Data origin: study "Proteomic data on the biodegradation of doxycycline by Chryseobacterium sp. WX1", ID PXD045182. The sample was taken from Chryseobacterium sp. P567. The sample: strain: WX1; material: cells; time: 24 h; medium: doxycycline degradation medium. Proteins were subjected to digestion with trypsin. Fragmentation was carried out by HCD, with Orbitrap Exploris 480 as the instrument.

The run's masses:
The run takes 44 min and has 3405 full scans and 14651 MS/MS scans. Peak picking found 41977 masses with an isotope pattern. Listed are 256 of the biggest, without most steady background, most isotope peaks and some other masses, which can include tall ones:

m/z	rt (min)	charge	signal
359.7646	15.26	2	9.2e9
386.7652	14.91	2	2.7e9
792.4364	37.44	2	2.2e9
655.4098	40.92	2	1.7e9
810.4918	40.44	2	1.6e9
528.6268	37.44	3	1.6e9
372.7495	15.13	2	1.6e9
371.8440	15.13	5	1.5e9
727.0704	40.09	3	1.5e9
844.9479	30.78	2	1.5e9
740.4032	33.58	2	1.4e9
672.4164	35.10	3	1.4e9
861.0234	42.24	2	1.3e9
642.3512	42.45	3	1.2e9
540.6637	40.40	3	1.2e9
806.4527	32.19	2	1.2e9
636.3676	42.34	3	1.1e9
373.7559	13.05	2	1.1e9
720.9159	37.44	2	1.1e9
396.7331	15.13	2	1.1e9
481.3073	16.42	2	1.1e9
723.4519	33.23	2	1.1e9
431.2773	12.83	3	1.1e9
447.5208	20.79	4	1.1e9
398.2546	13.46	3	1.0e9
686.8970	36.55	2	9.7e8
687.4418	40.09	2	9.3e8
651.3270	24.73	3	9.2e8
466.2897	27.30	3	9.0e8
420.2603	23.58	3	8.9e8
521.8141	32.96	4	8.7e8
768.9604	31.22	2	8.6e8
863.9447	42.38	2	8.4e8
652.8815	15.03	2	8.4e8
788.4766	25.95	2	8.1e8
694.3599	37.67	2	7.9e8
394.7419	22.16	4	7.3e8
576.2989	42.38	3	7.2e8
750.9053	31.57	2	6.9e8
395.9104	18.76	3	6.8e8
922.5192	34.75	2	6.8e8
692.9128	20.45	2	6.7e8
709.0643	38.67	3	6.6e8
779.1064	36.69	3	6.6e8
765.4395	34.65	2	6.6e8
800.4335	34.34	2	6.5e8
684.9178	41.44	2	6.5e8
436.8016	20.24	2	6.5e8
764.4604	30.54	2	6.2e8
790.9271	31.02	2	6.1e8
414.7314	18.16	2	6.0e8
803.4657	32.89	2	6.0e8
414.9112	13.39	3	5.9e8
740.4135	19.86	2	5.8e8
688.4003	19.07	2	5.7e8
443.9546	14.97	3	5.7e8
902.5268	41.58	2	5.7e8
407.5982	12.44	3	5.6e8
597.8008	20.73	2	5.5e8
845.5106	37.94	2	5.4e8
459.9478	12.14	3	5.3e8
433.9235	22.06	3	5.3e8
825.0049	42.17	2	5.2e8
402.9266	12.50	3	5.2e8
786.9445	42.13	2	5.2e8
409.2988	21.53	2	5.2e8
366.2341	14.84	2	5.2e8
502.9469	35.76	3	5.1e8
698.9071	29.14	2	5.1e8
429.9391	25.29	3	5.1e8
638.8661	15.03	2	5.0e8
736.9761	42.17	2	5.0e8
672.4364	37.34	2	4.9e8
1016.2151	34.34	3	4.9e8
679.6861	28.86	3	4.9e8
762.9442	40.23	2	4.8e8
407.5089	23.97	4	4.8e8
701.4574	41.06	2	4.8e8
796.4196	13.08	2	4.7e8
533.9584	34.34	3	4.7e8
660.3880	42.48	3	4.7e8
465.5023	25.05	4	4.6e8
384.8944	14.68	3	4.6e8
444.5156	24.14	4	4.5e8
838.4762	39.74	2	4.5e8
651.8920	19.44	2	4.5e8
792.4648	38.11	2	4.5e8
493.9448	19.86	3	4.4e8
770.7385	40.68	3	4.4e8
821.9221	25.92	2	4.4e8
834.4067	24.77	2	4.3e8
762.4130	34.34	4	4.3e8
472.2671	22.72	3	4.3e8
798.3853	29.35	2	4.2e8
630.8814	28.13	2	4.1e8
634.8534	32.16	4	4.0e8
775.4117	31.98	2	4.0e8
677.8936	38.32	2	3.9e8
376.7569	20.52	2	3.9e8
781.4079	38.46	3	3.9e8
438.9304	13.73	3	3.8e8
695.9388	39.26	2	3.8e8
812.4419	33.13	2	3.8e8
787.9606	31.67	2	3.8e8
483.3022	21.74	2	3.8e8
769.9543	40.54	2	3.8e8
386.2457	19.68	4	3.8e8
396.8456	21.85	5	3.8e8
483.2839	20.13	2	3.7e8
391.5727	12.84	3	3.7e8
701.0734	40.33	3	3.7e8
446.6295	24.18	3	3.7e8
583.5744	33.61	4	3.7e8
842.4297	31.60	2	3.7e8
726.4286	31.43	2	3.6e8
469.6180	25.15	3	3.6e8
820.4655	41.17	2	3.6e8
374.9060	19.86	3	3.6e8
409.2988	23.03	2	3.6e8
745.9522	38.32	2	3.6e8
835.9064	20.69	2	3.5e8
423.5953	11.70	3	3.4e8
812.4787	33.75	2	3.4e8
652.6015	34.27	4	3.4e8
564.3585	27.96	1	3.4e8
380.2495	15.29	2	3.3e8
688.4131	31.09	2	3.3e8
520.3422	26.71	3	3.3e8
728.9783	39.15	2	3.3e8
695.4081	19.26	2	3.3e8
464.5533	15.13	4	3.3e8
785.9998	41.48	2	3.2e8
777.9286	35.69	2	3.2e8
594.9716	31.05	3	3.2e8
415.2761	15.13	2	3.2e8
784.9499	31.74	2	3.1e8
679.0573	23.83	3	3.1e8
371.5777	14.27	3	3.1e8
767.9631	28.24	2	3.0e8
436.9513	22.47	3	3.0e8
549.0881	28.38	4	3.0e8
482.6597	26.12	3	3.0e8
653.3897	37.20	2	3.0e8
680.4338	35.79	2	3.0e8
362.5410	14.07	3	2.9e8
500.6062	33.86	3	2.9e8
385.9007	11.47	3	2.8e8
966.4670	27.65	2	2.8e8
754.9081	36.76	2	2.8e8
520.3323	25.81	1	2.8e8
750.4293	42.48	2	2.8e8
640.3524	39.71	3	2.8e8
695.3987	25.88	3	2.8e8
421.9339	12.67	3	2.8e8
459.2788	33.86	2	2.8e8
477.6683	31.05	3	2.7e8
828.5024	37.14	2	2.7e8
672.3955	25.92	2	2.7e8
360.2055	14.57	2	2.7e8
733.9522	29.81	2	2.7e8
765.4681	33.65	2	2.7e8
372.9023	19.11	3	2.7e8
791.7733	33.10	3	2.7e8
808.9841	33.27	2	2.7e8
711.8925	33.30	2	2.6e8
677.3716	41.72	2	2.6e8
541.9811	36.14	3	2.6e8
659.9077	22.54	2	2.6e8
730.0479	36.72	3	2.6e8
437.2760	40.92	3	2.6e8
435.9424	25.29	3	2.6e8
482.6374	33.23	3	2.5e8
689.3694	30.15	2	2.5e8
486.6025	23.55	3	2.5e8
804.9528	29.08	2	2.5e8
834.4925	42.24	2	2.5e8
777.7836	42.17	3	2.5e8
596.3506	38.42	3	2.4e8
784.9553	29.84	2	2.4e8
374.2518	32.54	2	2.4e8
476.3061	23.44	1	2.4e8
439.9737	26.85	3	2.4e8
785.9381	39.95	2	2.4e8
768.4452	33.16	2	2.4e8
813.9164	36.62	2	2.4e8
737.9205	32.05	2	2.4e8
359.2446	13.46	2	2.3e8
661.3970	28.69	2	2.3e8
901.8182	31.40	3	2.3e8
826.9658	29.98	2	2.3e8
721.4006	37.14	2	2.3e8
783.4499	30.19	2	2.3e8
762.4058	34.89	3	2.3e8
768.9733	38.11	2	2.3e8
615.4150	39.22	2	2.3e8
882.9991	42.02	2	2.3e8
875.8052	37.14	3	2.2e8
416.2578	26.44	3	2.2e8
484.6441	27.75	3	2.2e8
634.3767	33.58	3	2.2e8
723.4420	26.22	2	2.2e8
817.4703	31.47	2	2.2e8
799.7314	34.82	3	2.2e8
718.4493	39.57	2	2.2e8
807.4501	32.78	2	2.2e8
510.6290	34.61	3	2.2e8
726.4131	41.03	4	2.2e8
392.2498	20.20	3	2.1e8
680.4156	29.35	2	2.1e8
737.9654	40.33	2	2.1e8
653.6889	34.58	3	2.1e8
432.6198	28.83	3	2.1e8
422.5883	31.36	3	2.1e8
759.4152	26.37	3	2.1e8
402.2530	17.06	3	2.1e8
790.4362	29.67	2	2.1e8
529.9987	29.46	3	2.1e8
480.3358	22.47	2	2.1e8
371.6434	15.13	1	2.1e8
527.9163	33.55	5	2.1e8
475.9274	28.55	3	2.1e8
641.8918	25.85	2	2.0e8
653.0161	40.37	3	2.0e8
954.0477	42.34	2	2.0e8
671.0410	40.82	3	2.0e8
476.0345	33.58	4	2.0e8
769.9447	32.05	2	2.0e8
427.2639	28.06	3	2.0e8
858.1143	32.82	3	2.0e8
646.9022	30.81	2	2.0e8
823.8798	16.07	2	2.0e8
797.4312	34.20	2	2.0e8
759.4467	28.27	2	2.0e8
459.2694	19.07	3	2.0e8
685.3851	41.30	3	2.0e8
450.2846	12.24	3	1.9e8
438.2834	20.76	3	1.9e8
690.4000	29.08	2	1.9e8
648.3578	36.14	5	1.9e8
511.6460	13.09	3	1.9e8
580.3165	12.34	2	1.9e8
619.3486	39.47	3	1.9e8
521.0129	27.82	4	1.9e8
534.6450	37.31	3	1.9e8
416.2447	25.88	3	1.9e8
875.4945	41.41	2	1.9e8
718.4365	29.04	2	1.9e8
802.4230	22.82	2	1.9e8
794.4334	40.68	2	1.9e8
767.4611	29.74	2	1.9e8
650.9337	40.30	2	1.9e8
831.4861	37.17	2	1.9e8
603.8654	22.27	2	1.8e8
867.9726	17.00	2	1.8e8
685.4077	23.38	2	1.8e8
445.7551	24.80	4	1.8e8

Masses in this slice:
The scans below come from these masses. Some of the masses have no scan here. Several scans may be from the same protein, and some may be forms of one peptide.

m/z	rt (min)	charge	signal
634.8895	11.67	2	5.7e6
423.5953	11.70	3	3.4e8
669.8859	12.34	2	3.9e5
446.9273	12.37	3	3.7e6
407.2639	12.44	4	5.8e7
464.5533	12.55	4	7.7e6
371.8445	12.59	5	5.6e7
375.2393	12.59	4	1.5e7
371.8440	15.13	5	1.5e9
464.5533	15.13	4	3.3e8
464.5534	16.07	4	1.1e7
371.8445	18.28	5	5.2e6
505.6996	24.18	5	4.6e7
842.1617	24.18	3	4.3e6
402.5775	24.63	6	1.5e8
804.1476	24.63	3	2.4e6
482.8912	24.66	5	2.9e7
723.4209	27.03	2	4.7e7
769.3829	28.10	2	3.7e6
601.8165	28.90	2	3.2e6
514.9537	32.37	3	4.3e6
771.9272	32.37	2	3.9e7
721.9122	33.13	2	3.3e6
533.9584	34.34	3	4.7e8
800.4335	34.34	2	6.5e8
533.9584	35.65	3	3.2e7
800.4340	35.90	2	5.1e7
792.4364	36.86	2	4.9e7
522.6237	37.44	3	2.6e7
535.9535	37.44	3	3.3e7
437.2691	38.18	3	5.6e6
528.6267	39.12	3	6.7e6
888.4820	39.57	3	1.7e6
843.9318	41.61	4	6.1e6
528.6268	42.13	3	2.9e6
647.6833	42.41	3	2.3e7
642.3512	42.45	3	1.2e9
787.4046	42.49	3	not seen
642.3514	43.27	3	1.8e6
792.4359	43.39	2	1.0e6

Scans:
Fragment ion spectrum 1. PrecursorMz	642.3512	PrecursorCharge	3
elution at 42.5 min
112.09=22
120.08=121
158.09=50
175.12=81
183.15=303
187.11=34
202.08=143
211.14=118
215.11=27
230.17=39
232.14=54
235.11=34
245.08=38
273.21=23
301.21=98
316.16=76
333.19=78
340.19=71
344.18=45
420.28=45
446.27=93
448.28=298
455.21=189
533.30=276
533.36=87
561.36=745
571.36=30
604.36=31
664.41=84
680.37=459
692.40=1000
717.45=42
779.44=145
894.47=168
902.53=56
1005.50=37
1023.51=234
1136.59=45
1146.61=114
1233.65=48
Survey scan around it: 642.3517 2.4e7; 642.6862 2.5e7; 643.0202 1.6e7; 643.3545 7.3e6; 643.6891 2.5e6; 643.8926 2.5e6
Interpretation: [TMT6plex]-AFLMPIEDVFSITGR
How sure: 99%
Source protein: Elongation factor Tu (tuf, A0A411DI46, Chryseobacterium indologenes)
Labelled peaks:
112.09	imm R-NH3
120.08	imm F
158.09	y1-NH3
175.12	y1
183.15	int PI-CO
211.14	int PI
215.11	y2-NH3
230.17	whole tag
232.14	y2
235.11	int FS
245.08	int ED
273.21	a1
301.21	b1
316.16	y3-NH3
333.19	y3
340.19	int PIE
420.28	a2
446.27	y4
448.28	b2
455.21	int PIED
533.30	y5
533.36	a3
561.36	b3
664.41	a4
680.37	y6
692.40	b4
779.44	y7
894.47	y8
902.53	b6
1005.50	y9-H2O
1023.51	y9
1136.59	y10
1146.61	b8
1233.65	y11

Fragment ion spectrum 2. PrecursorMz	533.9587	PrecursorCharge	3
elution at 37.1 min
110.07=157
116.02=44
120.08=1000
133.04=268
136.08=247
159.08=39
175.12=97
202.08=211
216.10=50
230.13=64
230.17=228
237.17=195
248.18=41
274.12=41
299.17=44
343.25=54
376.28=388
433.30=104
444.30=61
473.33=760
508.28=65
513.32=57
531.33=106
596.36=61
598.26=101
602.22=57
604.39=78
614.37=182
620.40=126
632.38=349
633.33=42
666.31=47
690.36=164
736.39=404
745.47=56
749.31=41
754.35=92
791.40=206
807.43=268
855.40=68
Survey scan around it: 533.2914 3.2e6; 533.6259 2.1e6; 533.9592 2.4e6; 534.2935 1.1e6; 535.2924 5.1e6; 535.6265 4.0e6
Interpretation: [TMT6plex]-LTSTITGVEM[Oxidation]FR
How sure: 99%
Source protein: Elongation factor Tu (tuf, A0A411DI46, Chryseobacterium indologenes)
Labelled peaks:
120.08	imm F
175.12	y1
230.17	whole tag
343.25	b1
444.30	b2
513.32	b3-H2O
531.33	b3
598.26	y4
604.39	a4
614.37	b4-H2O
632.38	b4
690.36	y6-CH4SO
745.47	b5
754.35	y6
791.40	y7-CH4SO
855.40	y7

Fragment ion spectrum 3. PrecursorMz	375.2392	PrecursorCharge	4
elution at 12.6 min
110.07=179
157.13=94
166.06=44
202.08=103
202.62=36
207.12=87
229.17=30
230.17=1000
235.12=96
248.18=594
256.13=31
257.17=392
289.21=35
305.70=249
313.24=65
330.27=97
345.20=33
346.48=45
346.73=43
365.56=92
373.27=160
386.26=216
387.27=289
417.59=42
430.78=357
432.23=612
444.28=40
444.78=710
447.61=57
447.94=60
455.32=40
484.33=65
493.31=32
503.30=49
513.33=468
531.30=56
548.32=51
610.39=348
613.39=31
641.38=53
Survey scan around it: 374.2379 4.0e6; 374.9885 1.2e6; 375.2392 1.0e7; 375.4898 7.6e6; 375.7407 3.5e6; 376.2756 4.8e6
Interpretation: [TMT6plex]-DSVK[TMT6plex]PHK[TMT6plex]
How sure: 98%
Source protein: Elongation factor Tu (tuf, A0A411DI46, Chryseobacterium indologenes)
Labelled peaks:
110.07	imm H
207.12	int PH-CO
230.17	whole tag
235.12	int PH
257.17	y2²⁺
305.70	y3²⁺
345.20	b1
432.23	b2
444.78	b4²⁺
455.32	int K[TMT6plex]P
484.33	y4²⁺
493.31	b5²⁺
503.30	a3
513.33	y2
531.30	b3
610.39	y3

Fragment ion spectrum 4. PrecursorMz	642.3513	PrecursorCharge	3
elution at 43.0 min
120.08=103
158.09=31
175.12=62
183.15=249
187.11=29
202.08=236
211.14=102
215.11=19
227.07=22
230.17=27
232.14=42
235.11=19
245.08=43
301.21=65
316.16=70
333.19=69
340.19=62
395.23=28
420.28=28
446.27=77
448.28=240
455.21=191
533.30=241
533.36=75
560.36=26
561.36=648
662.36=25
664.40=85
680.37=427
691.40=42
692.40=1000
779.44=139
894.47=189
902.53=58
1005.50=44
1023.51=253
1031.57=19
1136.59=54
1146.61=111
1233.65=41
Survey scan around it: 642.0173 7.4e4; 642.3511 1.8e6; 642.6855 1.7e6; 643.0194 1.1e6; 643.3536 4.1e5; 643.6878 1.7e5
The same precursor as scan 1. The peaks in common include that scan's y4, y5, y6, y7, y8, y9, y10 and y11.
Interpretation: [TMT6plex]-AFLMPIEDVFSITGR
How sure: 99%
Source protein: Elongation factor Tu (tuf, A0A411DI46, Chryseobacterium indologenes)
Labelled peaks:
120.08	imm F
158.09	y1-NH3
175.12	y1
183.15	int PI-CO
211.14	int PI
215.11	y2-NH3
227.07	int ED-H2O
230.17	whole tag
232.14	y2
235.11	int FS
245.08	int ED
301.21	b1
316.16	y3-NH3
333.19	y3
340.19	int PIE
420.28	a2
446.27	y4
448.28	b2
455.21	int PIED
533.30	y5
533.36	a3
561.36	b3
662.36	y6-H2O
664.40	a4
680.37	y6
692.40	b4
779.44	y7
894.47	y8
902.53	b6
1005.50	y9-H2O
1023.51	y9
1031.57	b7
1136.59	y10
1146.61	b8
1233.65	y11

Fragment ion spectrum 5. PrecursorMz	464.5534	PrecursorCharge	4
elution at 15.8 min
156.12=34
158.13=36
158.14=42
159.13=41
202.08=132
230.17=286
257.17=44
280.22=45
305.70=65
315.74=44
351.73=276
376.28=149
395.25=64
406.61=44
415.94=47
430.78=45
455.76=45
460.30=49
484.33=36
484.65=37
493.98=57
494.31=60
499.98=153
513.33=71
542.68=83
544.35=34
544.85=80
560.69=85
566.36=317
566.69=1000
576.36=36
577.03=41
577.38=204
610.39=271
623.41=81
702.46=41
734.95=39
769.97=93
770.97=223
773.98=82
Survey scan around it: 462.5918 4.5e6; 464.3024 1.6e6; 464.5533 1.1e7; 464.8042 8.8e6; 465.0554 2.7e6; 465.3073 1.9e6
Against scan 3, this peptide measures about 357.26 Da heavier. The peaks in common include that scan's y2, y2²⁺, y3, y3²⁺ and y4²⁺. Moved by the same mass, divided by the ion's charge: scan 3's b1 to 702.46 (b2 here), b4²⁺ to 623.41 (b5²⁺ here).
Interpretation: [TMT6plex]-K[TMT6plex]DSVK[TMT6plex]PHK[TMT6plex]
How sure: 99%
Source protein: Elongation factor Tu (tuf, A0A411DI46, Chryseobacterium indologenes)
Labelled peaks:
230.17	whole tag
257.17	y2²⁺
305.70	y3²⁺
351.73	b2²⁺
376.28	y1
395.25	b3²⁺
415.94	b5³⁺
484.33	y4²⁺
493.98	b7³⁺
494.31	b7³⁺ isotope
513.33	y2
577.38	y6²⁺
610.39	y3
623.41	b5²⁺
702.46	b2

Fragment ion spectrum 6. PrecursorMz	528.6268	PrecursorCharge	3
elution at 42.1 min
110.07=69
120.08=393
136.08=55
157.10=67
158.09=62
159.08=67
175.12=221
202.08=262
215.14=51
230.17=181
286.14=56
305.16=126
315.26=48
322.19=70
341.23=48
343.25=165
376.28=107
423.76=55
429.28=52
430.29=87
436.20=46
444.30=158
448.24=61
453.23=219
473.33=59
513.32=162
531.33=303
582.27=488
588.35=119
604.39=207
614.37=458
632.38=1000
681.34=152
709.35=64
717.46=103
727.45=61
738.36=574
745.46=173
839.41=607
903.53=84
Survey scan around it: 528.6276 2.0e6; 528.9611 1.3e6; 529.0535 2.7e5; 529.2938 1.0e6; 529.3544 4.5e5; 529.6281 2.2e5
Relative to scan 2, the neutral mass is about 16.00 Da lighter. Recurring here: that scan's b1, b2, b3, b4, b5 and y1. Moved by the same mass: scan 2's y4 to 582.27, y6 to 738.36, y7 to 839.41.
Interpretation: [TMT6plex]-LTSTITGVEMFR
How sure: 99%
Source protein: Elongation factor Tu (tuf, A0A411DI46, Chryseobacterium indologenes)
Labelled peaks:
120.08	imm F
157.10	int GV
158.09	y1-NH3
159.08	int TG
175.12	y1
215.14	int TI
230.17	whole tag
286.14	int GVE
305.16	y2-NH3
315.26	a1
322.19	y2
343.25	b1
436.20	y3-NH3
444.30	b2
453.23	y3
513.32	b3-H2O
531.33	b3
582.27	y4
604.39	a4
614.37	b4-H2O
632.38	b4
681.34	y5
717.46	a5
727.45	b5-H2O
738.36	y6
745.46	b5
839.41	y7
903.53	b7

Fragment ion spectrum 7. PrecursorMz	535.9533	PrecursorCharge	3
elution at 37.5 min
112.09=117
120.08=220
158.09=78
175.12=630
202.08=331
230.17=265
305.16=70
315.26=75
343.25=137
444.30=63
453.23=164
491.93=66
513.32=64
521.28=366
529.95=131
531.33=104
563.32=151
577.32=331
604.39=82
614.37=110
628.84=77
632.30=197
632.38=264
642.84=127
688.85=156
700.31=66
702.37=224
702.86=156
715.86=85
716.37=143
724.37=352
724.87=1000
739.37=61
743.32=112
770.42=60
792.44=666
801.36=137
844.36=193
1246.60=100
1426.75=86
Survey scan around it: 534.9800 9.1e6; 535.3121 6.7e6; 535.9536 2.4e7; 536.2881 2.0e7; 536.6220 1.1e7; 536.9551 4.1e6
Against scan 6, the neutral mass is about 21.98 Da heavier. Recurring here: that scan's b1, b2, b3, b4, y1 and y3.
Interpretation: [TMT6plex]-LTSTITGVEMFR + a sodium ion in place of a proton (+21.982 Da) (site open)
How sure: 90%
Source protein: Elongation factor Tu (tuf, A0A411DI46, Chryseobacterium indologenes)
Labelled peaks:
112.09	imm R-NH3
120.08	imm F
158.09	y1-NH3
175.12	y1
230.17	whole tag
305.16	y2-NH3
315.26	a1
343.25	b1
444.30	b2
453.23	y3
513.32	b3-H2O
529.95	precursor-H2O³⁺
531.33	b3
604.39	a4
614.37	b4-H2O
632.30	y11²⁺
632.38	b4
743.32	y6-NH3
844.36	y7-NH3

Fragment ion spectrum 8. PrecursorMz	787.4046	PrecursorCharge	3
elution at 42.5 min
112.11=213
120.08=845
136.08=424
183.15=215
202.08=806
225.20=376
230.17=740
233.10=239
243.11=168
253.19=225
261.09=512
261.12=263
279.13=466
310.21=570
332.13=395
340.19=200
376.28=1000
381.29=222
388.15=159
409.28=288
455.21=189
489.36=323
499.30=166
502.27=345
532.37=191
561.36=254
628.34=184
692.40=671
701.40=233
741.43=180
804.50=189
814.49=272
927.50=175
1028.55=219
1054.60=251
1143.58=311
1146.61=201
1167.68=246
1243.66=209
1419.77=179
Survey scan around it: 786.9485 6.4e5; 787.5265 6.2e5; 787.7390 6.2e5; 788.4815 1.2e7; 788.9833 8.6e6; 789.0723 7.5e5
Interpretation: [TMT6plex]-TVEELMDAVDTWIEQPVR
How sure: 90%
Source protein: Elongation factor Tu (tuf, A0A411DI46, Chryseobacterium indologenes)
Labelled peaks:
230.17	whole tag
499.30	y4
628.34	y5
741.43	y6
927.50	y7
1028.55	y8
1143.58	y9

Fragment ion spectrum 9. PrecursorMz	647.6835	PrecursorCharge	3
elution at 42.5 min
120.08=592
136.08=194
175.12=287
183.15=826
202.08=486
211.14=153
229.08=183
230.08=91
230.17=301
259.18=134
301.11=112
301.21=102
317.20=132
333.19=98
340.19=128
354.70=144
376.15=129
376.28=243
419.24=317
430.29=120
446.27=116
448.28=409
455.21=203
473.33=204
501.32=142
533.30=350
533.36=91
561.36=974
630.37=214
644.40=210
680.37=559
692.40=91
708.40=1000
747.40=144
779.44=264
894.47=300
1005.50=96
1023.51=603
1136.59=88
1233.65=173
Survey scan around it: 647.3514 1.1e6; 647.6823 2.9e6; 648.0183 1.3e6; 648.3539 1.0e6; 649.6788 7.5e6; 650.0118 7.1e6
Compared with scan 4, the neutral mass is about 16.00 Da heavier. Shared peaks include that scan's y4, y5, y6, y7, y8, y9, y10 and y11. Moved by the same mass: scan 4's b4 to 708.40.
Interpretation: [TMT6plex]-AFLM[Oxidation]PIEDVFSITGR
How sure: 99%
Source protein: Elongation factor Tu (tuf, A0A411DI46, Chryseobacterium indologenes)
Labelled peaks:
120.08	imm F
175.12	y1
183.15	int PI-CO
211.14	int PI
230.17	whole tag
301.21	b1
333.19	y3
340.19	int PIE
446.27	y4
448.28	b2
455.21	int PIED
533.30	y5
533.36	a3
561.36	b3
644.40	b4-CH4SO
680.37	y6
708.40	b4
779.44	y7
894.47	y8
1005.50	y9-H2O
1023.51	y9
1136.59	y10
1233.65	y11

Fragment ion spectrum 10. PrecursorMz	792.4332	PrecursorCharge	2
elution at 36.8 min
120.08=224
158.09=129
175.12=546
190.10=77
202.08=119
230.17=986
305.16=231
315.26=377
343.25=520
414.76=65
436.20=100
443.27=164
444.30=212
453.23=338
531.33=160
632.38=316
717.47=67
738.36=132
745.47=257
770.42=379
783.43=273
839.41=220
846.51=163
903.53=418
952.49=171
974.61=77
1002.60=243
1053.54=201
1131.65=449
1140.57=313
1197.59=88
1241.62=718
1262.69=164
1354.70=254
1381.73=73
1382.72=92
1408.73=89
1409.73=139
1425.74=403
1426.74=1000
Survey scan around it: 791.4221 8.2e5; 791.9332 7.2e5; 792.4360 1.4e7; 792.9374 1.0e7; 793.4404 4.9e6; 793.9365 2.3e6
Same neutral mass as scan 6, at another charge, but 5 min earlier. The peaks in common include scan 6's b3, b4, b5, b7, y1, y3, y6 and y7.
Interpretation: [TMT6plex]-LTSTITGVEMFR
How sure: 99%
Source protein: Elongation factor Tu (tuf, A0A411DI46, Chryseobacterium indologenes)
Labelled peaks:
120.08	imm F
158.09	y1-NH3
175.12	y1
230.17	whole tag
305.16	y2-NH3
315.26	a1
343.25	b1
436.20	y3-NH3
444.30	b2
453.23	y3
531.33	b3
632.38	b4
717.47	a5
738.36	y6
745.47	b5
783.43	precursor-H2O²⁺
839.41	y7
846.51	b6
903.53	b7
952.49	y8
974.61	a8
1002.60	b8
1053.54	y9
1131.65	b9
1140.57	y10
1241.62	y11
1262.69	b10

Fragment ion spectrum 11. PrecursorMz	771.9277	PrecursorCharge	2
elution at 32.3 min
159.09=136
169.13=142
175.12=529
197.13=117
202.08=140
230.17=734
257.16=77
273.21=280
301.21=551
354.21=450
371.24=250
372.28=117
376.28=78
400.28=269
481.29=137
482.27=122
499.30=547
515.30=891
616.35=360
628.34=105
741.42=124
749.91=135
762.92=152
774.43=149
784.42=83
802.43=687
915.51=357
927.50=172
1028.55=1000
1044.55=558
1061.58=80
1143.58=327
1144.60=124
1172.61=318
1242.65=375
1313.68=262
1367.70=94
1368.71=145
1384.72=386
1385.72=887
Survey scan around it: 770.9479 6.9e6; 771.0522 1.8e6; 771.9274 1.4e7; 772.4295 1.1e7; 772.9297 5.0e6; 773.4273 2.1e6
Compared with scan 8, the neutral mass is about 817.35 Da lighter. The peaks in common include scan 8's y4, y5, y6, y7, y8 and y9.
Interpretation: [TMT6plex]-AVDTWIEQPVR
How sure: 99%
Source protein: Elongation factor Tu (tuf, A0A411DI46, Chryseobacterium indologenes)
Labelled peaks:
159.09	imm W
169.13	int PV-CO
175.12	y1
197.13	int PV
230.17	whole tag
257.16	y2-NH3
273.21	a1
301.21	b1
354.21	y3-NH3
371.24	y3
372.28	a2
400.28	b2
481.29	y4-H2O
482.27	y4-NH3
499.30	y4
515.30	b3
616.35	b4
628.34	y5
741.42	y6
762.92	precursor-H2O²⁺
774.43	a5
784.42	b5-H2O
802.43	b5
915.51	b6
927.50	y7
1028.55	y8
1044.55	b7
1143.58	y9
1172.61	b8
1242.65	y10

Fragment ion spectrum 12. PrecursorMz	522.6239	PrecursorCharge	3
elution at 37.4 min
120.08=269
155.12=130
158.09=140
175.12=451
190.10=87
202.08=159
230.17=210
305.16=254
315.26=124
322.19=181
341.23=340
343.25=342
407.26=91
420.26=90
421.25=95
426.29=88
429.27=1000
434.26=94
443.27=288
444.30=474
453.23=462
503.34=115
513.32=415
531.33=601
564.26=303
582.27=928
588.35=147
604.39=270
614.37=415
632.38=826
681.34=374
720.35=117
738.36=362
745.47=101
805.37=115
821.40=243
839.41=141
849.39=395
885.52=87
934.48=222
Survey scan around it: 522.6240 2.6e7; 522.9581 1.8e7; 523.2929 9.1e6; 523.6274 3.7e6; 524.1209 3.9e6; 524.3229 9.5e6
Relative to scan 10, this peptide measures about 18.00 Da lighter. Shared peaks include that scan's b1, b2, b3, b4, b5, y1, y3 and y6. Moved by the same mass: scan 10's b7 to 885.52, y7 to 821.40, y8 to 934.48.
Interpretation: [TMT6plex]-LTSTIT[Dehydrated]GVEMFR
How sure: 90%
Source protein: Elongation factor Tu (tuf, A0A411DI46, Chryseobacterium indologenes)
Labelled peaks:
120.08	imm F
158.09	y1-NH3
175.12	y1
230.17	whole tag
305.16	y2-NH3
315.26	a1
322.19	y2
343.25	b1
426.29	b2-H2O
444.30	b2
453.23	y3
503.34	a3
513.32	b3-H2O
531.33	b3
564.26	y4-H2O
582.27	y4
604.39	a4
614.37	b4-H2O
632.38	b4
681.34	y5
720.35	y6-H2O
738.36	y6
745.47	b5
821.40	y7
885.52	b7
934.48	y8

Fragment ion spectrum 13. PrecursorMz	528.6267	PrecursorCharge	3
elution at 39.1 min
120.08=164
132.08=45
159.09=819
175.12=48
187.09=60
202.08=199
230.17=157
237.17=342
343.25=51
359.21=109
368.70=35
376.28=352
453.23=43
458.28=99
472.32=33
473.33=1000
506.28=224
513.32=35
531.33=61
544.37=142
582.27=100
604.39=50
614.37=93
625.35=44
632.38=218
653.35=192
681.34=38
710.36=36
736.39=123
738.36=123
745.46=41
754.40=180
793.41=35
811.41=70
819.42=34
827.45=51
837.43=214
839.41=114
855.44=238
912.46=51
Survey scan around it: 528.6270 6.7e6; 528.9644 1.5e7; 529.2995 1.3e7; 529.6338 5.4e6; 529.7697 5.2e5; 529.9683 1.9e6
The same precursor as scan 6, but 3 min earlier. Recurring here: scan 6's b4, b5, y1, y3, y4, y5, y6 and y7.
Interpretation: [TMT6plex]-LTSTITGVEMFR
How sure: 99%
Source protein: Elongation factor Tu (tuf, A0A411DI46, Chryseobacterium indologenes)
Labelled peaks:
120.08	imm F
175.12	y1
230.17	whole tag
343.25	b1
453.23	y3
513.32	b3-H2O
531.33	b3
582.27	y4
604.39	a4
614.37	b4-H2O
632.38	b4
681.34	y5
738.36	y6
745.46	b5
839.41	y7

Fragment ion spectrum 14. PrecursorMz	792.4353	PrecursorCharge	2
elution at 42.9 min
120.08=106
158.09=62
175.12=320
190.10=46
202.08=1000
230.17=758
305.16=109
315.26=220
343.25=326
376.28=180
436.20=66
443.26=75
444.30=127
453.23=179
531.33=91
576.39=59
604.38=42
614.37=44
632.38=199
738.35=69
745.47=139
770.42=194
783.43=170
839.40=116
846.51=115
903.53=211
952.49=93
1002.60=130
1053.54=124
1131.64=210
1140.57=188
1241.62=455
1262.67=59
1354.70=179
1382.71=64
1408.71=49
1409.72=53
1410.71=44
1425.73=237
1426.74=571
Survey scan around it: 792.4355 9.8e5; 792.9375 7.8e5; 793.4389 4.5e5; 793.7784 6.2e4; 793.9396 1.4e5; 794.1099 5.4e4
The same neutral mass as scan 13, at another charge, but 4 min later. Shared peaks include scan 13's b1, b3, b4, b5, y1, y3, y6 and y7.
Interpretation: [TMT6plex]-LTSTITGVEMFR
How sure: 99%
Source protein: Elongation factor Tu (tuf, A0A411DI46, Chryseobacterium indologenes)
Labelled peaks:
120.08	imm F
158.09	y1-NH3
175.12	y1
230.17	whole tag
305.16	y2-NH3
315.26	a1
343.25	b1
436.20	y3-NH3
444.30	b2
453.23	y3
531.33	b3
604.38	a4
614.37	b4-H2O
632.38	b4
738.35	y6
745.47	b5
783.43	precursor-H2O²⁺
839.40	y7
846.51	b6
903.53	b7
952.49	y8
1002.60	b8
1053.54	y9
1131.64	b9
1140.57	y10
1241.62	y11
1262.67	b10

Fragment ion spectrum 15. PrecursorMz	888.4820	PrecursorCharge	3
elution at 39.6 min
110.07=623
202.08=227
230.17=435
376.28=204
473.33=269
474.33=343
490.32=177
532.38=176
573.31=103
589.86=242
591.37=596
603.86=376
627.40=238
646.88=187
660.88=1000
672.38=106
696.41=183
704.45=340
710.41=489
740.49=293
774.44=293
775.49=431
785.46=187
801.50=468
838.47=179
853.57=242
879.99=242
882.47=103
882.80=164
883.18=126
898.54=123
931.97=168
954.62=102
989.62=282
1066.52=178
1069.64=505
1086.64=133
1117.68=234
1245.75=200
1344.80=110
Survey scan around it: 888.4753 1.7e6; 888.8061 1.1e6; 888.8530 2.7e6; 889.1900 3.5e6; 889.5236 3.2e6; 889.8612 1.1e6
Interpretation: [TMT6plex]-N[Deamidated]IDVLINNAGN[Deamidated]AHGLDPLSAGK[TMT6plex]
How sure: 35%
Alternatives: [TMT6plex]-N[Deamidated]IDVLINN[Deamidated]AGNAHGLDPLSAGK[TMT6plex], probability 30%; [TMT6plex]-N[Deamidated]IDVLIN[Deamidated]NAGNAHGLDPLSAGK[TMT6plex], probability 25%
Too few site-determining ions to place the modification firmly.
Source protein: a variant or close relative of SDR family NAD(P)-dependent oxidoreductase (EU348_19190, A0A411DS69, Chryseobacterium indologenes)
Labelled peaks, taking the likeliest candidate:
110.07	imm H
230.17	whole tag
376.28	y1
573.31	b3
591.37	y4
672.38	b4
704.45	y5
785.46	b5
801.50	y6
882.47	precursor-H2O³⁺
898.54	b6
931.97	b16²⁺
1086.64	y9

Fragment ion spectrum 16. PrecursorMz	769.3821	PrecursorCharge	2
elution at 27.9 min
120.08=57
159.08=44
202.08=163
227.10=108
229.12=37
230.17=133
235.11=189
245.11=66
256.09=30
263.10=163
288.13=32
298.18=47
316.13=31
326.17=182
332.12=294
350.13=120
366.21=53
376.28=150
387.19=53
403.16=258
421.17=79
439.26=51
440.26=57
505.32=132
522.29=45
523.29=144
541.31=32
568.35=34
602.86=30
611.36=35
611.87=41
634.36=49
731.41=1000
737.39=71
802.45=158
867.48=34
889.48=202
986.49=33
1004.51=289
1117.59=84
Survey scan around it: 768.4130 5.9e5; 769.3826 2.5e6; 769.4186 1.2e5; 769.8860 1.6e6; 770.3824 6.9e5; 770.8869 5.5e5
Interpretation: DFSAIDSAPEEK[TMT6plex]
How sure: 99%
Source protein: a variant or close relative of Elongation factor Tu (tuf, A0A411DI46, Chryseobacterium indologenes)
Labelled peaks:
120.08	imm F
159.08	int SA
227.10	int PE
229.12	int ID
230.17	whole tag
235.11	a2
263.10	b2
332.12	b3-H2O
350.13	b3
376.28	y1
387.19	int SAID
403.16	b4-H2O
421.17	b4
505.32	y2
634.36	y3
731.41	y4
802.45	y5
889.48	y6
986.49	y7-H2O
1004.51	y7
1117.59	y8

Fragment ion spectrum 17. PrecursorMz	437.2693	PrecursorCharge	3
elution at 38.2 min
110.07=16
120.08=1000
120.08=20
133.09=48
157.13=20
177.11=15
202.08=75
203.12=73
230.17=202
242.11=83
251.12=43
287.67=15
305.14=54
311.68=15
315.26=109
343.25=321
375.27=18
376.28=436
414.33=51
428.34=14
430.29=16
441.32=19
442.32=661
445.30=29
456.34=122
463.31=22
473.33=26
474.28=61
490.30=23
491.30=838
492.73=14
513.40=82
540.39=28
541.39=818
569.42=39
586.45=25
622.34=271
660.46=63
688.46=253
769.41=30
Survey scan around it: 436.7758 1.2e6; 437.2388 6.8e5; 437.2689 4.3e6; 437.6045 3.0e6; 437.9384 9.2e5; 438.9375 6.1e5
Interpretation: [TMT6plex]-IVVFMN[Deamidated]K[TMT6plex]
How sure: 99%
Source protein: Elongation factor Tu (tuf, A0A411DI46, Chryseobacterium indologenes)
Labelled peaks:
120.08	imm F
230.17	whole tag
311.68	y3²⁺
315.26	a1
343.25	b1
376.28	y1
414.33	a2
442.32	b2
474.28	y2-NH3
491.30	y2
513.40	a3
541.39	b3
622.34	y3
660.46	a4
688.46	b4
769.41	y4

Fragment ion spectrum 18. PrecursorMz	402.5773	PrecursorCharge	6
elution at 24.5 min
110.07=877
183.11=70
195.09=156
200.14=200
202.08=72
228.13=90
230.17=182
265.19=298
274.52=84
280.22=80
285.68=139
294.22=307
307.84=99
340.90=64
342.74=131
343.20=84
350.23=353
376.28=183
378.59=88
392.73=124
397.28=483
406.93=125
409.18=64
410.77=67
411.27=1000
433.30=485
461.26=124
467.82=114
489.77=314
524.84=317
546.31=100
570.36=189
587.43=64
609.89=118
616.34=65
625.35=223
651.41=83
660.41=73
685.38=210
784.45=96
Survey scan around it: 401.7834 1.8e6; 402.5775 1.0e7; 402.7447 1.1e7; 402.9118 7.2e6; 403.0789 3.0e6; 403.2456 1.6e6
Interpretation: [TMT6plex]-K[TMT6plex]PHLNIGTIGHVDHGK[TMT6plex]
How sure: 99%
Source protein: Elongation factor Tu (tuf, A0A411DI46, Chryseobacterium indologenes)
Labelled peaks:
110.07	imm H
195.09	int GH
200.14	int LN-CO
228.13	int LN
230.17	whole tag
274.52	b3³⁺
285.68	y3²⁺
294.22	b1²⁺
307.84	y6³⁺
342.74	b2²⁺
343.20	y4²⁺
350.23	b5³⁺
376.28	y1
392.73	y5²⁺
406.93	b7³⁺
409.18	int GHVD
411.27	b3²⁺
433.30	y2
461.26	y6²⁺
467.82	b4²⁺
489.77	y7²⁺
524.84	b5²⁺
546.31	y8²⁺
570.36	y3
587.43	b1
609.89	b7²⁺
616.34	y10-H2O²⁺
625.35	y10²⁺
651.41	b8-H2O²⁺
660.41	b8²⁺
685.38	y4
784.45	y5

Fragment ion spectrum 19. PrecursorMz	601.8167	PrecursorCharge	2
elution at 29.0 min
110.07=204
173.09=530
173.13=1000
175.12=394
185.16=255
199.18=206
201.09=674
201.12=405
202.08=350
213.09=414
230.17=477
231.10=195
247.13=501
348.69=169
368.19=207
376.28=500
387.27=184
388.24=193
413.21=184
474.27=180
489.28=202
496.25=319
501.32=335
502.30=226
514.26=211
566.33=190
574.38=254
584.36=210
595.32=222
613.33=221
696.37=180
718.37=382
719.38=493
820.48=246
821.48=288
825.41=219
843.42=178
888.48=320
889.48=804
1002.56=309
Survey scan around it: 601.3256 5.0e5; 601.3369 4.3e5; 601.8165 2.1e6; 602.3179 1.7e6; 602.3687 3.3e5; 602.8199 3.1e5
Interpretation: TVGAGQVTEIID
How sure: 90%
Source protein: Elongation factor Tu (tuf, A0A411DI46, Chryseobacterium indologenes)
Labelled peaks:
173.13	a2
201.12	b2
247.13	y2
368.19	b5-H2O
496.25	b6-H2O
514.26	b6
595.32	b7-H2O
613.33	b7
696.37	b8-H2O
825.41	b9-H2O
843.42	b9

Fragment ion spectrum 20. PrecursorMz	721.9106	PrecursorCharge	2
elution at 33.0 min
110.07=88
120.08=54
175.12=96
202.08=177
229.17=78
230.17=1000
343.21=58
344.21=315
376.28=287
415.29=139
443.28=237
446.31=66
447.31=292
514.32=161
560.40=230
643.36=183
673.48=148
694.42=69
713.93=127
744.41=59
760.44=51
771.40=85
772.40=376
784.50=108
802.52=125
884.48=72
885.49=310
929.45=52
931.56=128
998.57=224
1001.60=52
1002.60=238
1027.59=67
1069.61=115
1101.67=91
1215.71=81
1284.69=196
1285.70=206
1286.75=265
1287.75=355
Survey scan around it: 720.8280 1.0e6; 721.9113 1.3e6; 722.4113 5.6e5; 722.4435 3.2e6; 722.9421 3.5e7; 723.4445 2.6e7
Interpretation: [TMT6plex]-GEAGDNVGLLLR
How sure: 90%
Source protein: Elongation factor Tu (tuf, A0A411DI46, Chryseobacterium indologenes)
Labelled peaks:
175.12	y1
230.17	whole tag
784.50	y7
929.45	b8
1027.59	y10

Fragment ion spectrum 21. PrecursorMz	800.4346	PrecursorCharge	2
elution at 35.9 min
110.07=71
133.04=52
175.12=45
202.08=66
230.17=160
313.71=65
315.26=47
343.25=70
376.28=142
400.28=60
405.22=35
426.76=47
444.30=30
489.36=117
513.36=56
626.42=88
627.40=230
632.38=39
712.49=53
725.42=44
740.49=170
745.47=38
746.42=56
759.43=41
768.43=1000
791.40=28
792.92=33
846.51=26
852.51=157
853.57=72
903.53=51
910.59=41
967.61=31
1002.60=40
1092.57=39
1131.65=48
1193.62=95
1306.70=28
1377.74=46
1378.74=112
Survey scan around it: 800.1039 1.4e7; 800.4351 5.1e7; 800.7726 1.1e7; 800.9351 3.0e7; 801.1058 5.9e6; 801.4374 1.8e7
The same neutral mass as scan 2, at another charge. Shared peaks include that scan's b1, b2, b4, b5 and y1.
Interpretation: [TMT6plex]-LTSTITGVEM[Oxidation]FR
How sure: 90%
Source protein: Elongation factor Tu (tuf, A0A411DI46, Chryseobacterium indologenes)
Labelled peaks:
175.12	y1
230.17	whole tag
315.26	a1
343.25	b1
405.22	y3-CH4SO
444.30	b2
632.38	b4
745.47	b5
768.43	precursor-CH4SO²⁺
791.40	y7-CH4SO
846.51	b6
903.53	b7
1002.60	b8
1092.57	y10-CH4SO
1131.65	b9
1193.62	y11-CH4SO

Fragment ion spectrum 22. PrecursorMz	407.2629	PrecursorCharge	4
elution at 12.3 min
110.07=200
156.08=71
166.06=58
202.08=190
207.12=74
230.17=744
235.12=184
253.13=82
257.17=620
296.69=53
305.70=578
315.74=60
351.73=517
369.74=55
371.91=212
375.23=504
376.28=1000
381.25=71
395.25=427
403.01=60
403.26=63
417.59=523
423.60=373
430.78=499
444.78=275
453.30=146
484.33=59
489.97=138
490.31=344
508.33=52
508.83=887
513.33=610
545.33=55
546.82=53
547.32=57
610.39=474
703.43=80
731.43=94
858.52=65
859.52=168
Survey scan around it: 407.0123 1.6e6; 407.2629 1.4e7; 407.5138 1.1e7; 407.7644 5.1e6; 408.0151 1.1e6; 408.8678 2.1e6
Relative to scan 5, the neutral mass is about 229.16 Da lighter. The peaks in common include scan 5's y1, y2, y2²⁺, y3 and y3²⁺. Shifted by that mass, divided by the ion's charge: scan 5's b5²⁺ to 508.83, b7³⁺ to 417.59.
Interpretation: [TMT6plex]-KDSVK[TMT6plex]PHK[TMT6plex]
How sure: 70%
Alternatives: K[TMT6plex]DSVK[TMT6plex]PHK[TMT6plex], probability 10%
Too few site-determining ions to place the modification firmly.
Source protein: Elongation factor Tu (tuf, A0A411DI46, Chryseobacterium indologenes), if the peptide is right
Labelled peaks, taking the likeliest candidate:
110.07	imm H
207.12	int PH-CO
230.17	whole tag
235.12	int PH
257.17	y2²⁺
305.70	y3²⁺
371.91	b6³⁺
376.28	y1
403.01	precursor-NH3⁴⁺
403.26	precursor-NH3⁴⁺ isotope
417.59	b7³⁺
423.60	y7³⁺
508.83	b5²⁺
513.33	y2
610.39	y3

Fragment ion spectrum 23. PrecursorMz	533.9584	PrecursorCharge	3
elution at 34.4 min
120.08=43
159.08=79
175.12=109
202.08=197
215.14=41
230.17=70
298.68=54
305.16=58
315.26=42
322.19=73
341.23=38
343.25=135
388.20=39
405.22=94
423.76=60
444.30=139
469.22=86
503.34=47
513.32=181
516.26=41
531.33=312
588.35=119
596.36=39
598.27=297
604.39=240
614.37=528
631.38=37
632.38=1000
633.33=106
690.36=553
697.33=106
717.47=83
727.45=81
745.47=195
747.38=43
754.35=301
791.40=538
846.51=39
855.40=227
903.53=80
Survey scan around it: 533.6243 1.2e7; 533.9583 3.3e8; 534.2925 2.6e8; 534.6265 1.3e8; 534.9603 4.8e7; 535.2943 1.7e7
Same precursor as scan 2, but 3 min earlier. The peaks in common include scan 2's b2, b3, b4, b5, y1, y4, y6 and y7.
Interpretation: [TMT6plex]-LTSTITGVEM[Oxidation]FR
How sure: 99%
Source protein: Elongation factor Tu (tuf, A0A411DI46, Chryseobacterium indologenes)
Labelled peaks:
120.08	imm F
159.08	int TG
175.12	y1
215.14	int TI
230.17	whole tag
305.16	y2-NH3
315.26	a1
322.19	y2
343.25	b1
405.22	y3-CH4SO
444.30	b2
469.22	y3
503.34	a3
513.32	b3-H2O
531.33	b3
598.27	y4
604.39	a4
614.37	b4-H2O
632.38	b4
633.33	y5-CH4SO
690.36	y6-CH4SO
697.33	y5
717.47	a5
727.45	b5-H2O
745.47	b5
754.35	y6
791.40	y7-CH4SO
846.51	b6
855.40	y7
903.53	b7

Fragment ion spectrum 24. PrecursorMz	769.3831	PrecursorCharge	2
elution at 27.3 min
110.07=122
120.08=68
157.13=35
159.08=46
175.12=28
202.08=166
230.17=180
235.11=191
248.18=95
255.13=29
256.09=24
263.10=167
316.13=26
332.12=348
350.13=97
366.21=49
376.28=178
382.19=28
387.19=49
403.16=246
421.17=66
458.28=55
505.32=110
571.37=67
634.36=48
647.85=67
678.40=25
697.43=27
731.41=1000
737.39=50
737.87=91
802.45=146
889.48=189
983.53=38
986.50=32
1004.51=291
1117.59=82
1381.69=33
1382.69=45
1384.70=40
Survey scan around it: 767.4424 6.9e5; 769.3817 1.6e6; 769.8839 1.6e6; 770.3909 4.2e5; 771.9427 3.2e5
Same precursor as scan 16. Recurring here: that scan's y1, y2, y3, y4, y5, y6, y7 and y8.
Interpretation: DFSAIDSAPEEK[TMT6plex]
How sure: 99%
Source protein: a variant or close relative of Elongation factor Tu (tuf, A0A411DI46, Chryseobacterium indologenes)
Labelled peaks:
120.08	imm F
159.08	int SA
230.17	whole tag
235.11	a2
263.10	b2
332.12	b3-H2O
350.13	b3
376.28	y1
387.19	int SAID
403.16	b4-H2O
421.17	b4
505.32	y2
634.36	y3
731.41	y4
802.45	y5
889.48	y6
986.50	y7-H2O
1004.51	y7
1117.59	y8

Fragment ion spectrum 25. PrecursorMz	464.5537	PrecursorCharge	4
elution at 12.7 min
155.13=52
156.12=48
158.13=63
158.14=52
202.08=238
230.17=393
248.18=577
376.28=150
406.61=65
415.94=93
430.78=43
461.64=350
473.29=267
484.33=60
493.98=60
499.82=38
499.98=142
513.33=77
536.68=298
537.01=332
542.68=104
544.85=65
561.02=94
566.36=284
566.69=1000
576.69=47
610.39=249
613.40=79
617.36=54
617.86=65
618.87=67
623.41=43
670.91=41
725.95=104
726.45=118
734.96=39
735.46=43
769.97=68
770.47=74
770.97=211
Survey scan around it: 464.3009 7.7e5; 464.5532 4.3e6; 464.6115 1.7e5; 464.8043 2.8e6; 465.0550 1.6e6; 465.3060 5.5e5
The same precursor as scan 5, but 3 min earlier. The peaks in common include scan 5's b5²⁺, b5³⁺, b7³⁺, y1, y2, y3 and y4²⁺.
Interpretation: [TMT6plex]-K[TMT6plex]DSVK[TMT6plex]PHK[TMT6plex]
How sure: 90%
Source protein: Elongation factor Tu (tuf, A0A411DI46, Chryseobacterium indologenes)
Labelled peaks:
230.17	whole tag
376.28	y1
415.94	b5³⁺
484.33	y4²⁺
493.98	b7³⁺
513.33	y2
610.39	y3
623.41	b5²⁺

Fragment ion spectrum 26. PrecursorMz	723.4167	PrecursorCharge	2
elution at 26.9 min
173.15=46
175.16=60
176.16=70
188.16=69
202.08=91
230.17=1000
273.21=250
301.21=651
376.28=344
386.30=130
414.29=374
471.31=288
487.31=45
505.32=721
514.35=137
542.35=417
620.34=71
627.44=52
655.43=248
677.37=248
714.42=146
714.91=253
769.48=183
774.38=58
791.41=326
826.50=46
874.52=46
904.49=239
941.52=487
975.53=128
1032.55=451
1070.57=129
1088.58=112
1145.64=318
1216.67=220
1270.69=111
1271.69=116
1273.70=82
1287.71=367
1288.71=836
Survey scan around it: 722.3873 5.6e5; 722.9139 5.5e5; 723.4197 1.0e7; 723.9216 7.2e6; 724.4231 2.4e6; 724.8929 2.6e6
Interpretation: [TMT6plex]-ALGALNGDEK[TMT6plex]
How sure: 90%
Source protein: Elongation factor Tu (tuf, A0A411DI46, Chryseobacterium indologenes)
Labelled peaks:
230.17	whole tag
273.21	a1
301.21	b1
376.28	y1
386.30	a2
414.29	b2
471.31	b3
487.31	y2-H2O
505.32	y2
514.35	a4
542.35	b4
620.34	y3
627.44	a5
655.43	b5
677.37	y4
714.42	precursor-H2O²⁺
714.91	precursor-NH3²⁺
769.48	b6
774.38	y5-NH3
791.41	y5
826.50	b7
904.49	y6
941.52	b8
975.53	y7
1032.55	y8
1070.57	b9
1145.64	y9

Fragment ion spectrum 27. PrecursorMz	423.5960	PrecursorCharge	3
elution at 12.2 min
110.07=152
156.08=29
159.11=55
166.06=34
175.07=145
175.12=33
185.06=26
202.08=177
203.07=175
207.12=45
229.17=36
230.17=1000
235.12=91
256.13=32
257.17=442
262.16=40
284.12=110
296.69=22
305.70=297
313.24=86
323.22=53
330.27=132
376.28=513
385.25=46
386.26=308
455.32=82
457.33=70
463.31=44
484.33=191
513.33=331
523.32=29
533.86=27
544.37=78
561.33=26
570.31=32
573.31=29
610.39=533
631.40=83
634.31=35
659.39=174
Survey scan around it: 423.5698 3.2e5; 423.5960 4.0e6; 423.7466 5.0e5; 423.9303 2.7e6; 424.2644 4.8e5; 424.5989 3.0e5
Compared with scan 3, this peptide measures about 229.16 Da lighter. Shared peaks include that scan's y2, y2²⁺, y3, y3²⁺ and y4²⁺. Shifted by that mass: that scan's b2 to 203.07.
Interpretation: DSVK[TMT6plex]PHK[TMT6plex]
How sure: 99%
Source protein: Elongation factor Tu (tuf, A0A411DI46, Chryseobacterium indologenes)
Labelled peaks:
110.07	imm H
175.07	a2
185.06	b2-H2O
203.07	b2
207.12	int PH-CO
230.17	whole tag
235.12	int PH
257.17	y2²⁺
284.12	b3-H2O
305.70	y3²⁺
323.22	y4³⁺
376.28	y1
385.25	y6³⁺
455.32	int K[TMT6plex]P
457.33	int VK[TMT6plex]
484.33	y4²⁺
513.33	y2
533.86	y5²⁺
544.37	int SVK[TMT6plex]
610.39	y3
631.40	a4
659.39	b4

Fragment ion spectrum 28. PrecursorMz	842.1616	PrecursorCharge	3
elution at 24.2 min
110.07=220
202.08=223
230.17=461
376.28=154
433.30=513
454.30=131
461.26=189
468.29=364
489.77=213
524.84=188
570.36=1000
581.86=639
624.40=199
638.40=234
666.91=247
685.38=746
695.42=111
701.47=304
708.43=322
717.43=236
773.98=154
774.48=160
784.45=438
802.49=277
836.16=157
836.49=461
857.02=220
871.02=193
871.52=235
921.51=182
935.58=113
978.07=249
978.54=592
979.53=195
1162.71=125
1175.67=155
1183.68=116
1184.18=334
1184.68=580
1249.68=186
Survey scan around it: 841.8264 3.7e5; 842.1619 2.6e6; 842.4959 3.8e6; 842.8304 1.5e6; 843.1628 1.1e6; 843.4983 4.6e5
Relative to scan 18, the neutral mass is about 114.04 Da heavier. The peaks in common include that scan's y1, y2, y3, y4, y5, y6²⁺ and y7²⁺. Shifted by that mass, divided by the ion's charge: scan 18's b1 to 701.47 (b2 here), b3²⁺ to 468.29 (b4²⁺ here), b4²⁺ to 524.84 (b5²⁺ here), b5²⁺ to 581.86 (b6²⁺ here), b7²⁺ to 666.91 (b8²⁺ here).
Interpretation: [TMT6plex]-NK[TMT6plex]PHLNIGTIGHVDHGK[TMT6plex]
How sure: 99%
Source protein: Elongation factor Tu (tuf, A0A411DI46, Chryseobacterium indologenes)
Labelled peaks:
110.07	imm H
230.17	whole tag
376.28	y1
433.30	y2
461.26	y6²⁺
468.29	b4²⁺
489.77	y7²⁺
524.84	b5²⁺
570.36	y3
581.86	b6²⁺
638.40	b7²⁺
666.91	b8²⁺
685.38	y4
701.47	b2
708.43	b9-H2O²⁺
717.43	b9²⁺
773.98	b10²⁺
774.48	b10²⁺ isotope
784.45	y5
802.49	b11²⁺
836.16	precursor-H2O³⁺
836.49	precursor-NH3³⁺
871.02	b12²⁺
871.52	b12²⁺ isotope
921.51	y6
935.58	b4
978.07	b14²⁺
1162.71	b6
1249.68	y10

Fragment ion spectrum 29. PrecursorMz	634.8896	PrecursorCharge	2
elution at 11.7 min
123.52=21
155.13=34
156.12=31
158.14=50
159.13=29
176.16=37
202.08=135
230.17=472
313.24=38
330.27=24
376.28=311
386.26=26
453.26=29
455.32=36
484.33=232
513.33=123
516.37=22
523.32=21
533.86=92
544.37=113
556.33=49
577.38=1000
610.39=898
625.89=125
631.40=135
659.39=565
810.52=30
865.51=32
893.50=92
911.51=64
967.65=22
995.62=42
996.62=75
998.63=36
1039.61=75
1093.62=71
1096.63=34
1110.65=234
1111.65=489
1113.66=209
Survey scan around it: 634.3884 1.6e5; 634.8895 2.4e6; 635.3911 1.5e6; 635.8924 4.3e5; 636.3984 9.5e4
Same neutral mass as scan 27, in a different charge state. Recurring here: scan 27's b4, y1, y2, y3, y4²⁺ and y5²⁺.
Interpretation: DSVK[TMT6plex]PHK[TMT6plex]
How sure: 99%
Source protein: Elongation factor Tu (tuf, A0A411DI46, Chryseobacterium indologenes)
Labelled peaks:
230.17	whole tag
376.28	y1
455.32	int K[TMT6plex]P
484.33	y4²⁺
513.33	y2
533.86	y5²⁺
544.37	int SVK[TMT6plex]
577.38	y6²⁺
610.39	y3
625.89	precursor-H2O²⁺
631.40	a4
659.39	b4
865.51	a6
893.50	b6
967.65	y4

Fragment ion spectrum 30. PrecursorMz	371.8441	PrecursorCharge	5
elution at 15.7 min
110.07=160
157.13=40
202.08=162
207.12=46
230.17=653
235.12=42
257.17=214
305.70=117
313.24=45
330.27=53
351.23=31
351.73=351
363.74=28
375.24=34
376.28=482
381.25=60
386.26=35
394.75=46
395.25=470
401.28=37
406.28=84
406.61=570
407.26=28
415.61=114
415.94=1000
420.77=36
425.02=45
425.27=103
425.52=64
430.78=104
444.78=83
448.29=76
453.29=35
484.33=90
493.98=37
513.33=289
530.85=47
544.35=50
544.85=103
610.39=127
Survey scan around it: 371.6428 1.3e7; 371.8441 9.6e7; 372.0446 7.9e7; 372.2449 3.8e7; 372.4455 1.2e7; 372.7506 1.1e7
The same neutral mass as scan 5, in a different charge state and at about the same time. Recurring here: that scan's b5³⁺, b7³⁺, y1, y2, y2²⁺, y3, y3²⁺ and y4²⁺.
Interpretation: [TMT6plex]-K[TMT6plex]DSVK[TMT6plex]PHK[TMT6plex]
How sure: 99%
Source protein: Elongation factor Tu (tuf, A0A411DI46, Chryseobacterium indologenes)
Labelled peaks:
110.07	imm H
207.12	int PH-CO
230.17	whole tag
235.12	int PH
257.17	y2²⁺
305.70	y3²⁺
351.73	b2²⁺
376.28	y1
395.25	b3²⁺
415.94	b5³⁺
444.78	b4²⁺
448.29	b6³⁺
484.33	y4²⁺
493.98	b7³⁺
513.33	y2
610.39	y3

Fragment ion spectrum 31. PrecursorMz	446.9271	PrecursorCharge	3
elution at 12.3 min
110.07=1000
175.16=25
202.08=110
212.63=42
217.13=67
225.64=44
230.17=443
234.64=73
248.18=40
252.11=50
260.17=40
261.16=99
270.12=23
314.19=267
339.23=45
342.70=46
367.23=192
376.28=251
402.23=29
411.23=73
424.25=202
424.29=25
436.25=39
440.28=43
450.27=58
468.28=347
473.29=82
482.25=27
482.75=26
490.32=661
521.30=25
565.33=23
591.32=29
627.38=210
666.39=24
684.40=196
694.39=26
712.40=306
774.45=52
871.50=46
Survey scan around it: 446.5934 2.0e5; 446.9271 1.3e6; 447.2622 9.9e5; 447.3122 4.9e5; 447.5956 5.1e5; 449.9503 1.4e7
Interpretation: [TMT6plex]-HTPFHNK[TMT6plex]
How sure: 99%
Source protein: Elongation factor Tu (tuf, A0A411DI46, Chryseobacterium indologenes)
Labelled peaks:
110.07	imm H
225.64	b2-H2O²⁺
230.17	whole tag
234.64	b2²⁺
252.11	int HN
314.19	y3²⁺
339.23	a1
367.23	b1
376.28	y1
436.25	y5²⁺
440.28	a2
450.27	b2-H2O
468.28	b2
473.29	y2-NH3
482.25	b6²⁺
490.32	y2
565.33	b3
627.38	y3
684.40	a4
694.39	b4-H2O
712.40	b4
774.45	y4
871.50	y5

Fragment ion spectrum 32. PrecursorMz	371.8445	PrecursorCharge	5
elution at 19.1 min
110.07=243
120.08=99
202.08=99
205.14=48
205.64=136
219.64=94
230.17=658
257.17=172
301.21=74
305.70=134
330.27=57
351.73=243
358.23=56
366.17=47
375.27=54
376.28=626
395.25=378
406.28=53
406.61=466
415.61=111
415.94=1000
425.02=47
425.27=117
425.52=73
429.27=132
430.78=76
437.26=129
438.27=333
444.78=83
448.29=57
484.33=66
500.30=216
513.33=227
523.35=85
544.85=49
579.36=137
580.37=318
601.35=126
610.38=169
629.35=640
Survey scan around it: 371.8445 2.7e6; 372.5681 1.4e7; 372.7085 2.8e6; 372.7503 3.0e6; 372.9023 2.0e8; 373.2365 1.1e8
The same neutral mass as scan 25, in a different charge state, but 6 min later. Recurring here: scan 25's b5³⁺, y1, y2, y3 and y4²⁺.
Interpretation: [TMT6plex]-K[TMT6plex]DSVK[TMT6plex]PHK[TMT6plex]
How sure: 99%
Source protein: Elongation factor Tu (tuf, A0A411DI46, Chryseobacterium indologenes)
Labelled peaks:
110.07	imm H
230.17	whole tag
257.17	y2²⁺
305.70	y3²⁺
351.73	b2²⁺
376.28	y1
395.25	b3²⁺
415.94	b5³⁺
444.78	b4²⁺
448.29	b6³⁺
484.33	y4²⁺
513.33	y2
610.38	y3

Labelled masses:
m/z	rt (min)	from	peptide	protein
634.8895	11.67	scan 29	DSVK[TMT6plex]PHK[TMT6plex]	tuf
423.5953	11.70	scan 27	DSVK[TMT6plex]PHK[TMT6plex]	tuf
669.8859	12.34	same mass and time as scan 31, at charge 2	[TMT6plex]-HTPFHNK[TMT6plex]	tuf
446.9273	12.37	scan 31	[TMT6plex]-HTPFHNK[TMT6plex]	tuf
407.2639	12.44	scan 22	[TMT6plex]-KDSVK[TMT6plex]PHK[TMT6plex] (uncertain)	tuf, if the peptide is right
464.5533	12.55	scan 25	[TMT6plex]-K[TMT6plex]DSVK[TMT6plex]PHK[TMT6plex]	tuf
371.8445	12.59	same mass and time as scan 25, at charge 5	[TMT6plex]-K[TMT6plex]DSVK[TMT6plex]PHK[TMT6plex]	tuf
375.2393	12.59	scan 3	[TMT6plex]-DSVK[TMT6plex]PHK[TMT6plex]	tuf
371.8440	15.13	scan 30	[TMT6plex]-K[TMT6plex]DSVK[TMT6plex]PHK[TMT6plex]	tuf
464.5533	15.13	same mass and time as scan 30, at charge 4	[TMT6plex]-K[TMT6plex]DSVK[TMT6plex]PHK[TMT6plex]	tuf
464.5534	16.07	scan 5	[TMT6plex]-K[TMT6plex]DSVK[TMT6plex]PHK[TMT6plex]	tuf
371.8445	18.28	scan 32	[TMT6plex]-K[TMT6plex]DSVK[TMT6plex]PHK[TMT6plex]	tuf
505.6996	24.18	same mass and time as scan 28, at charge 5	[TMT6plex]-NK[TMT6plex]PHLNIGTIGHVDHGK[TMT6plex]	tuf
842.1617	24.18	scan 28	[TMT6plex]-NK[TMT6plex]PHLNIGTIGHVDHGK[TMT6plex]	tuf
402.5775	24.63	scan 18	[TMT6plex]-K[TMT6plex]PHLNIGTIGHVDHGK[TMT6plex]	tuf
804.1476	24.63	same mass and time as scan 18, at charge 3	[TMT6plex]-K[TMT6plex]PHLNIGTIGHVDHGK[TMT6plex]	tuf
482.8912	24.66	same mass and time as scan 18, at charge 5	[TMT6plex]-K[TMT6plex]PHLNIGTIGHVDHGK[TMT6plex]	tuf
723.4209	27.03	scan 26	[TMT6plex]-ALGALNGDEK[TMT6plex]	tuf
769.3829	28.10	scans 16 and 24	DFSAIDSAPEEK[TMT6plex]	a variant or close relative of tuf
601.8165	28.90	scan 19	TVGAGQVTEIID	tuf
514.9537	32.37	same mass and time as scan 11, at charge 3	[TMT6plex]-AVDTWIEQPVR	tuf
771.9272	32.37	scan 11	[TMT6plex]-AVDTWIEQPVR	tuf
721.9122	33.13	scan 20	[TMT6plex]-GEAGDNVGLLLR	tuf
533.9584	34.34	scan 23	[TMT6plex]-LTSTITGVEM[Oxidation]FR	tuf
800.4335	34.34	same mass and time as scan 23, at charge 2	[TMT6plex]-LTSTITGVEM[Oxidation]FR	tuf
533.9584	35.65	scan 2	[TMT6plex]-LTSTITGVEM[Oxidation]FR	tuf
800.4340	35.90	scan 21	[TMT6plex]-LTSTITGVEM[Oxidation]FR	tuf
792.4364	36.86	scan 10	[TMT6plex]-LTSTITGVEMFR	tuf
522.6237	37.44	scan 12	[TMT6plex]-LTSTIT[Dehydrated]GVEMFR	tuf
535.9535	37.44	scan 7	[TMT6plex]-LTSTITGVEMFR and a sodium ion in place of a proton (+21.982 Da), position not fixed by the fragments	tuf
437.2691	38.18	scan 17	[TMT6plex]-IVVFMN[Deamidated]K[TMT6plex]	tuf
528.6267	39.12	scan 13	[TMT6plex]-LTSTITGVEMFR	tuf
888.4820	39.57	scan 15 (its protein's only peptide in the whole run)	[TMT6plex]-N[Deamidated]IDVLINNAGN[Deamidated]AHGLDPLSAGK[TMT6plex] (site uncertain)	a variant or close relative of SDR family NAD(P)-dependent oxidoreductase (A0A411DS69) (rests on one peptide)
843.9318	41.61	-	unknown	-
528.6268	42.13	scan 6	[TMT6plex]-LTSTITGVEMFR	tuf
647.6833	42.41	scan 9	[TMT6plex]-AFLM[Oxidation]PIEDVFSITGR	tuf
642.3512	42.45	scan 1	[TMT6plex]-AFLMPIEDVFSITGR	tuf
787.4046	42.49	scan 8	[TMT6plex]-TVEELMDAVDTWIEQPVR	tuf
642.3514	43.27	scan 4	[TMT6plex]-AFLMPIEDVFSITGR	tuf
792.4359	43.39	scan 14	[TMT6plex]-LTSTITGVEMFR	tuf

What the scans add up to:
- Scans 1, 2, 3, 4, 5, 6, 7, 8, 9, 10, 11, 12, 13, 14, 16, 17, 18, 19, 20, 21, 23, 24, 25, 26, 27, 28, 29, 30, 31 and 32: 14 peptides of Elongation factor Tu (tuf, A0A411DI46, Chryseobacterium indologenes) or of its close relatives. Scan 22 may belong here too.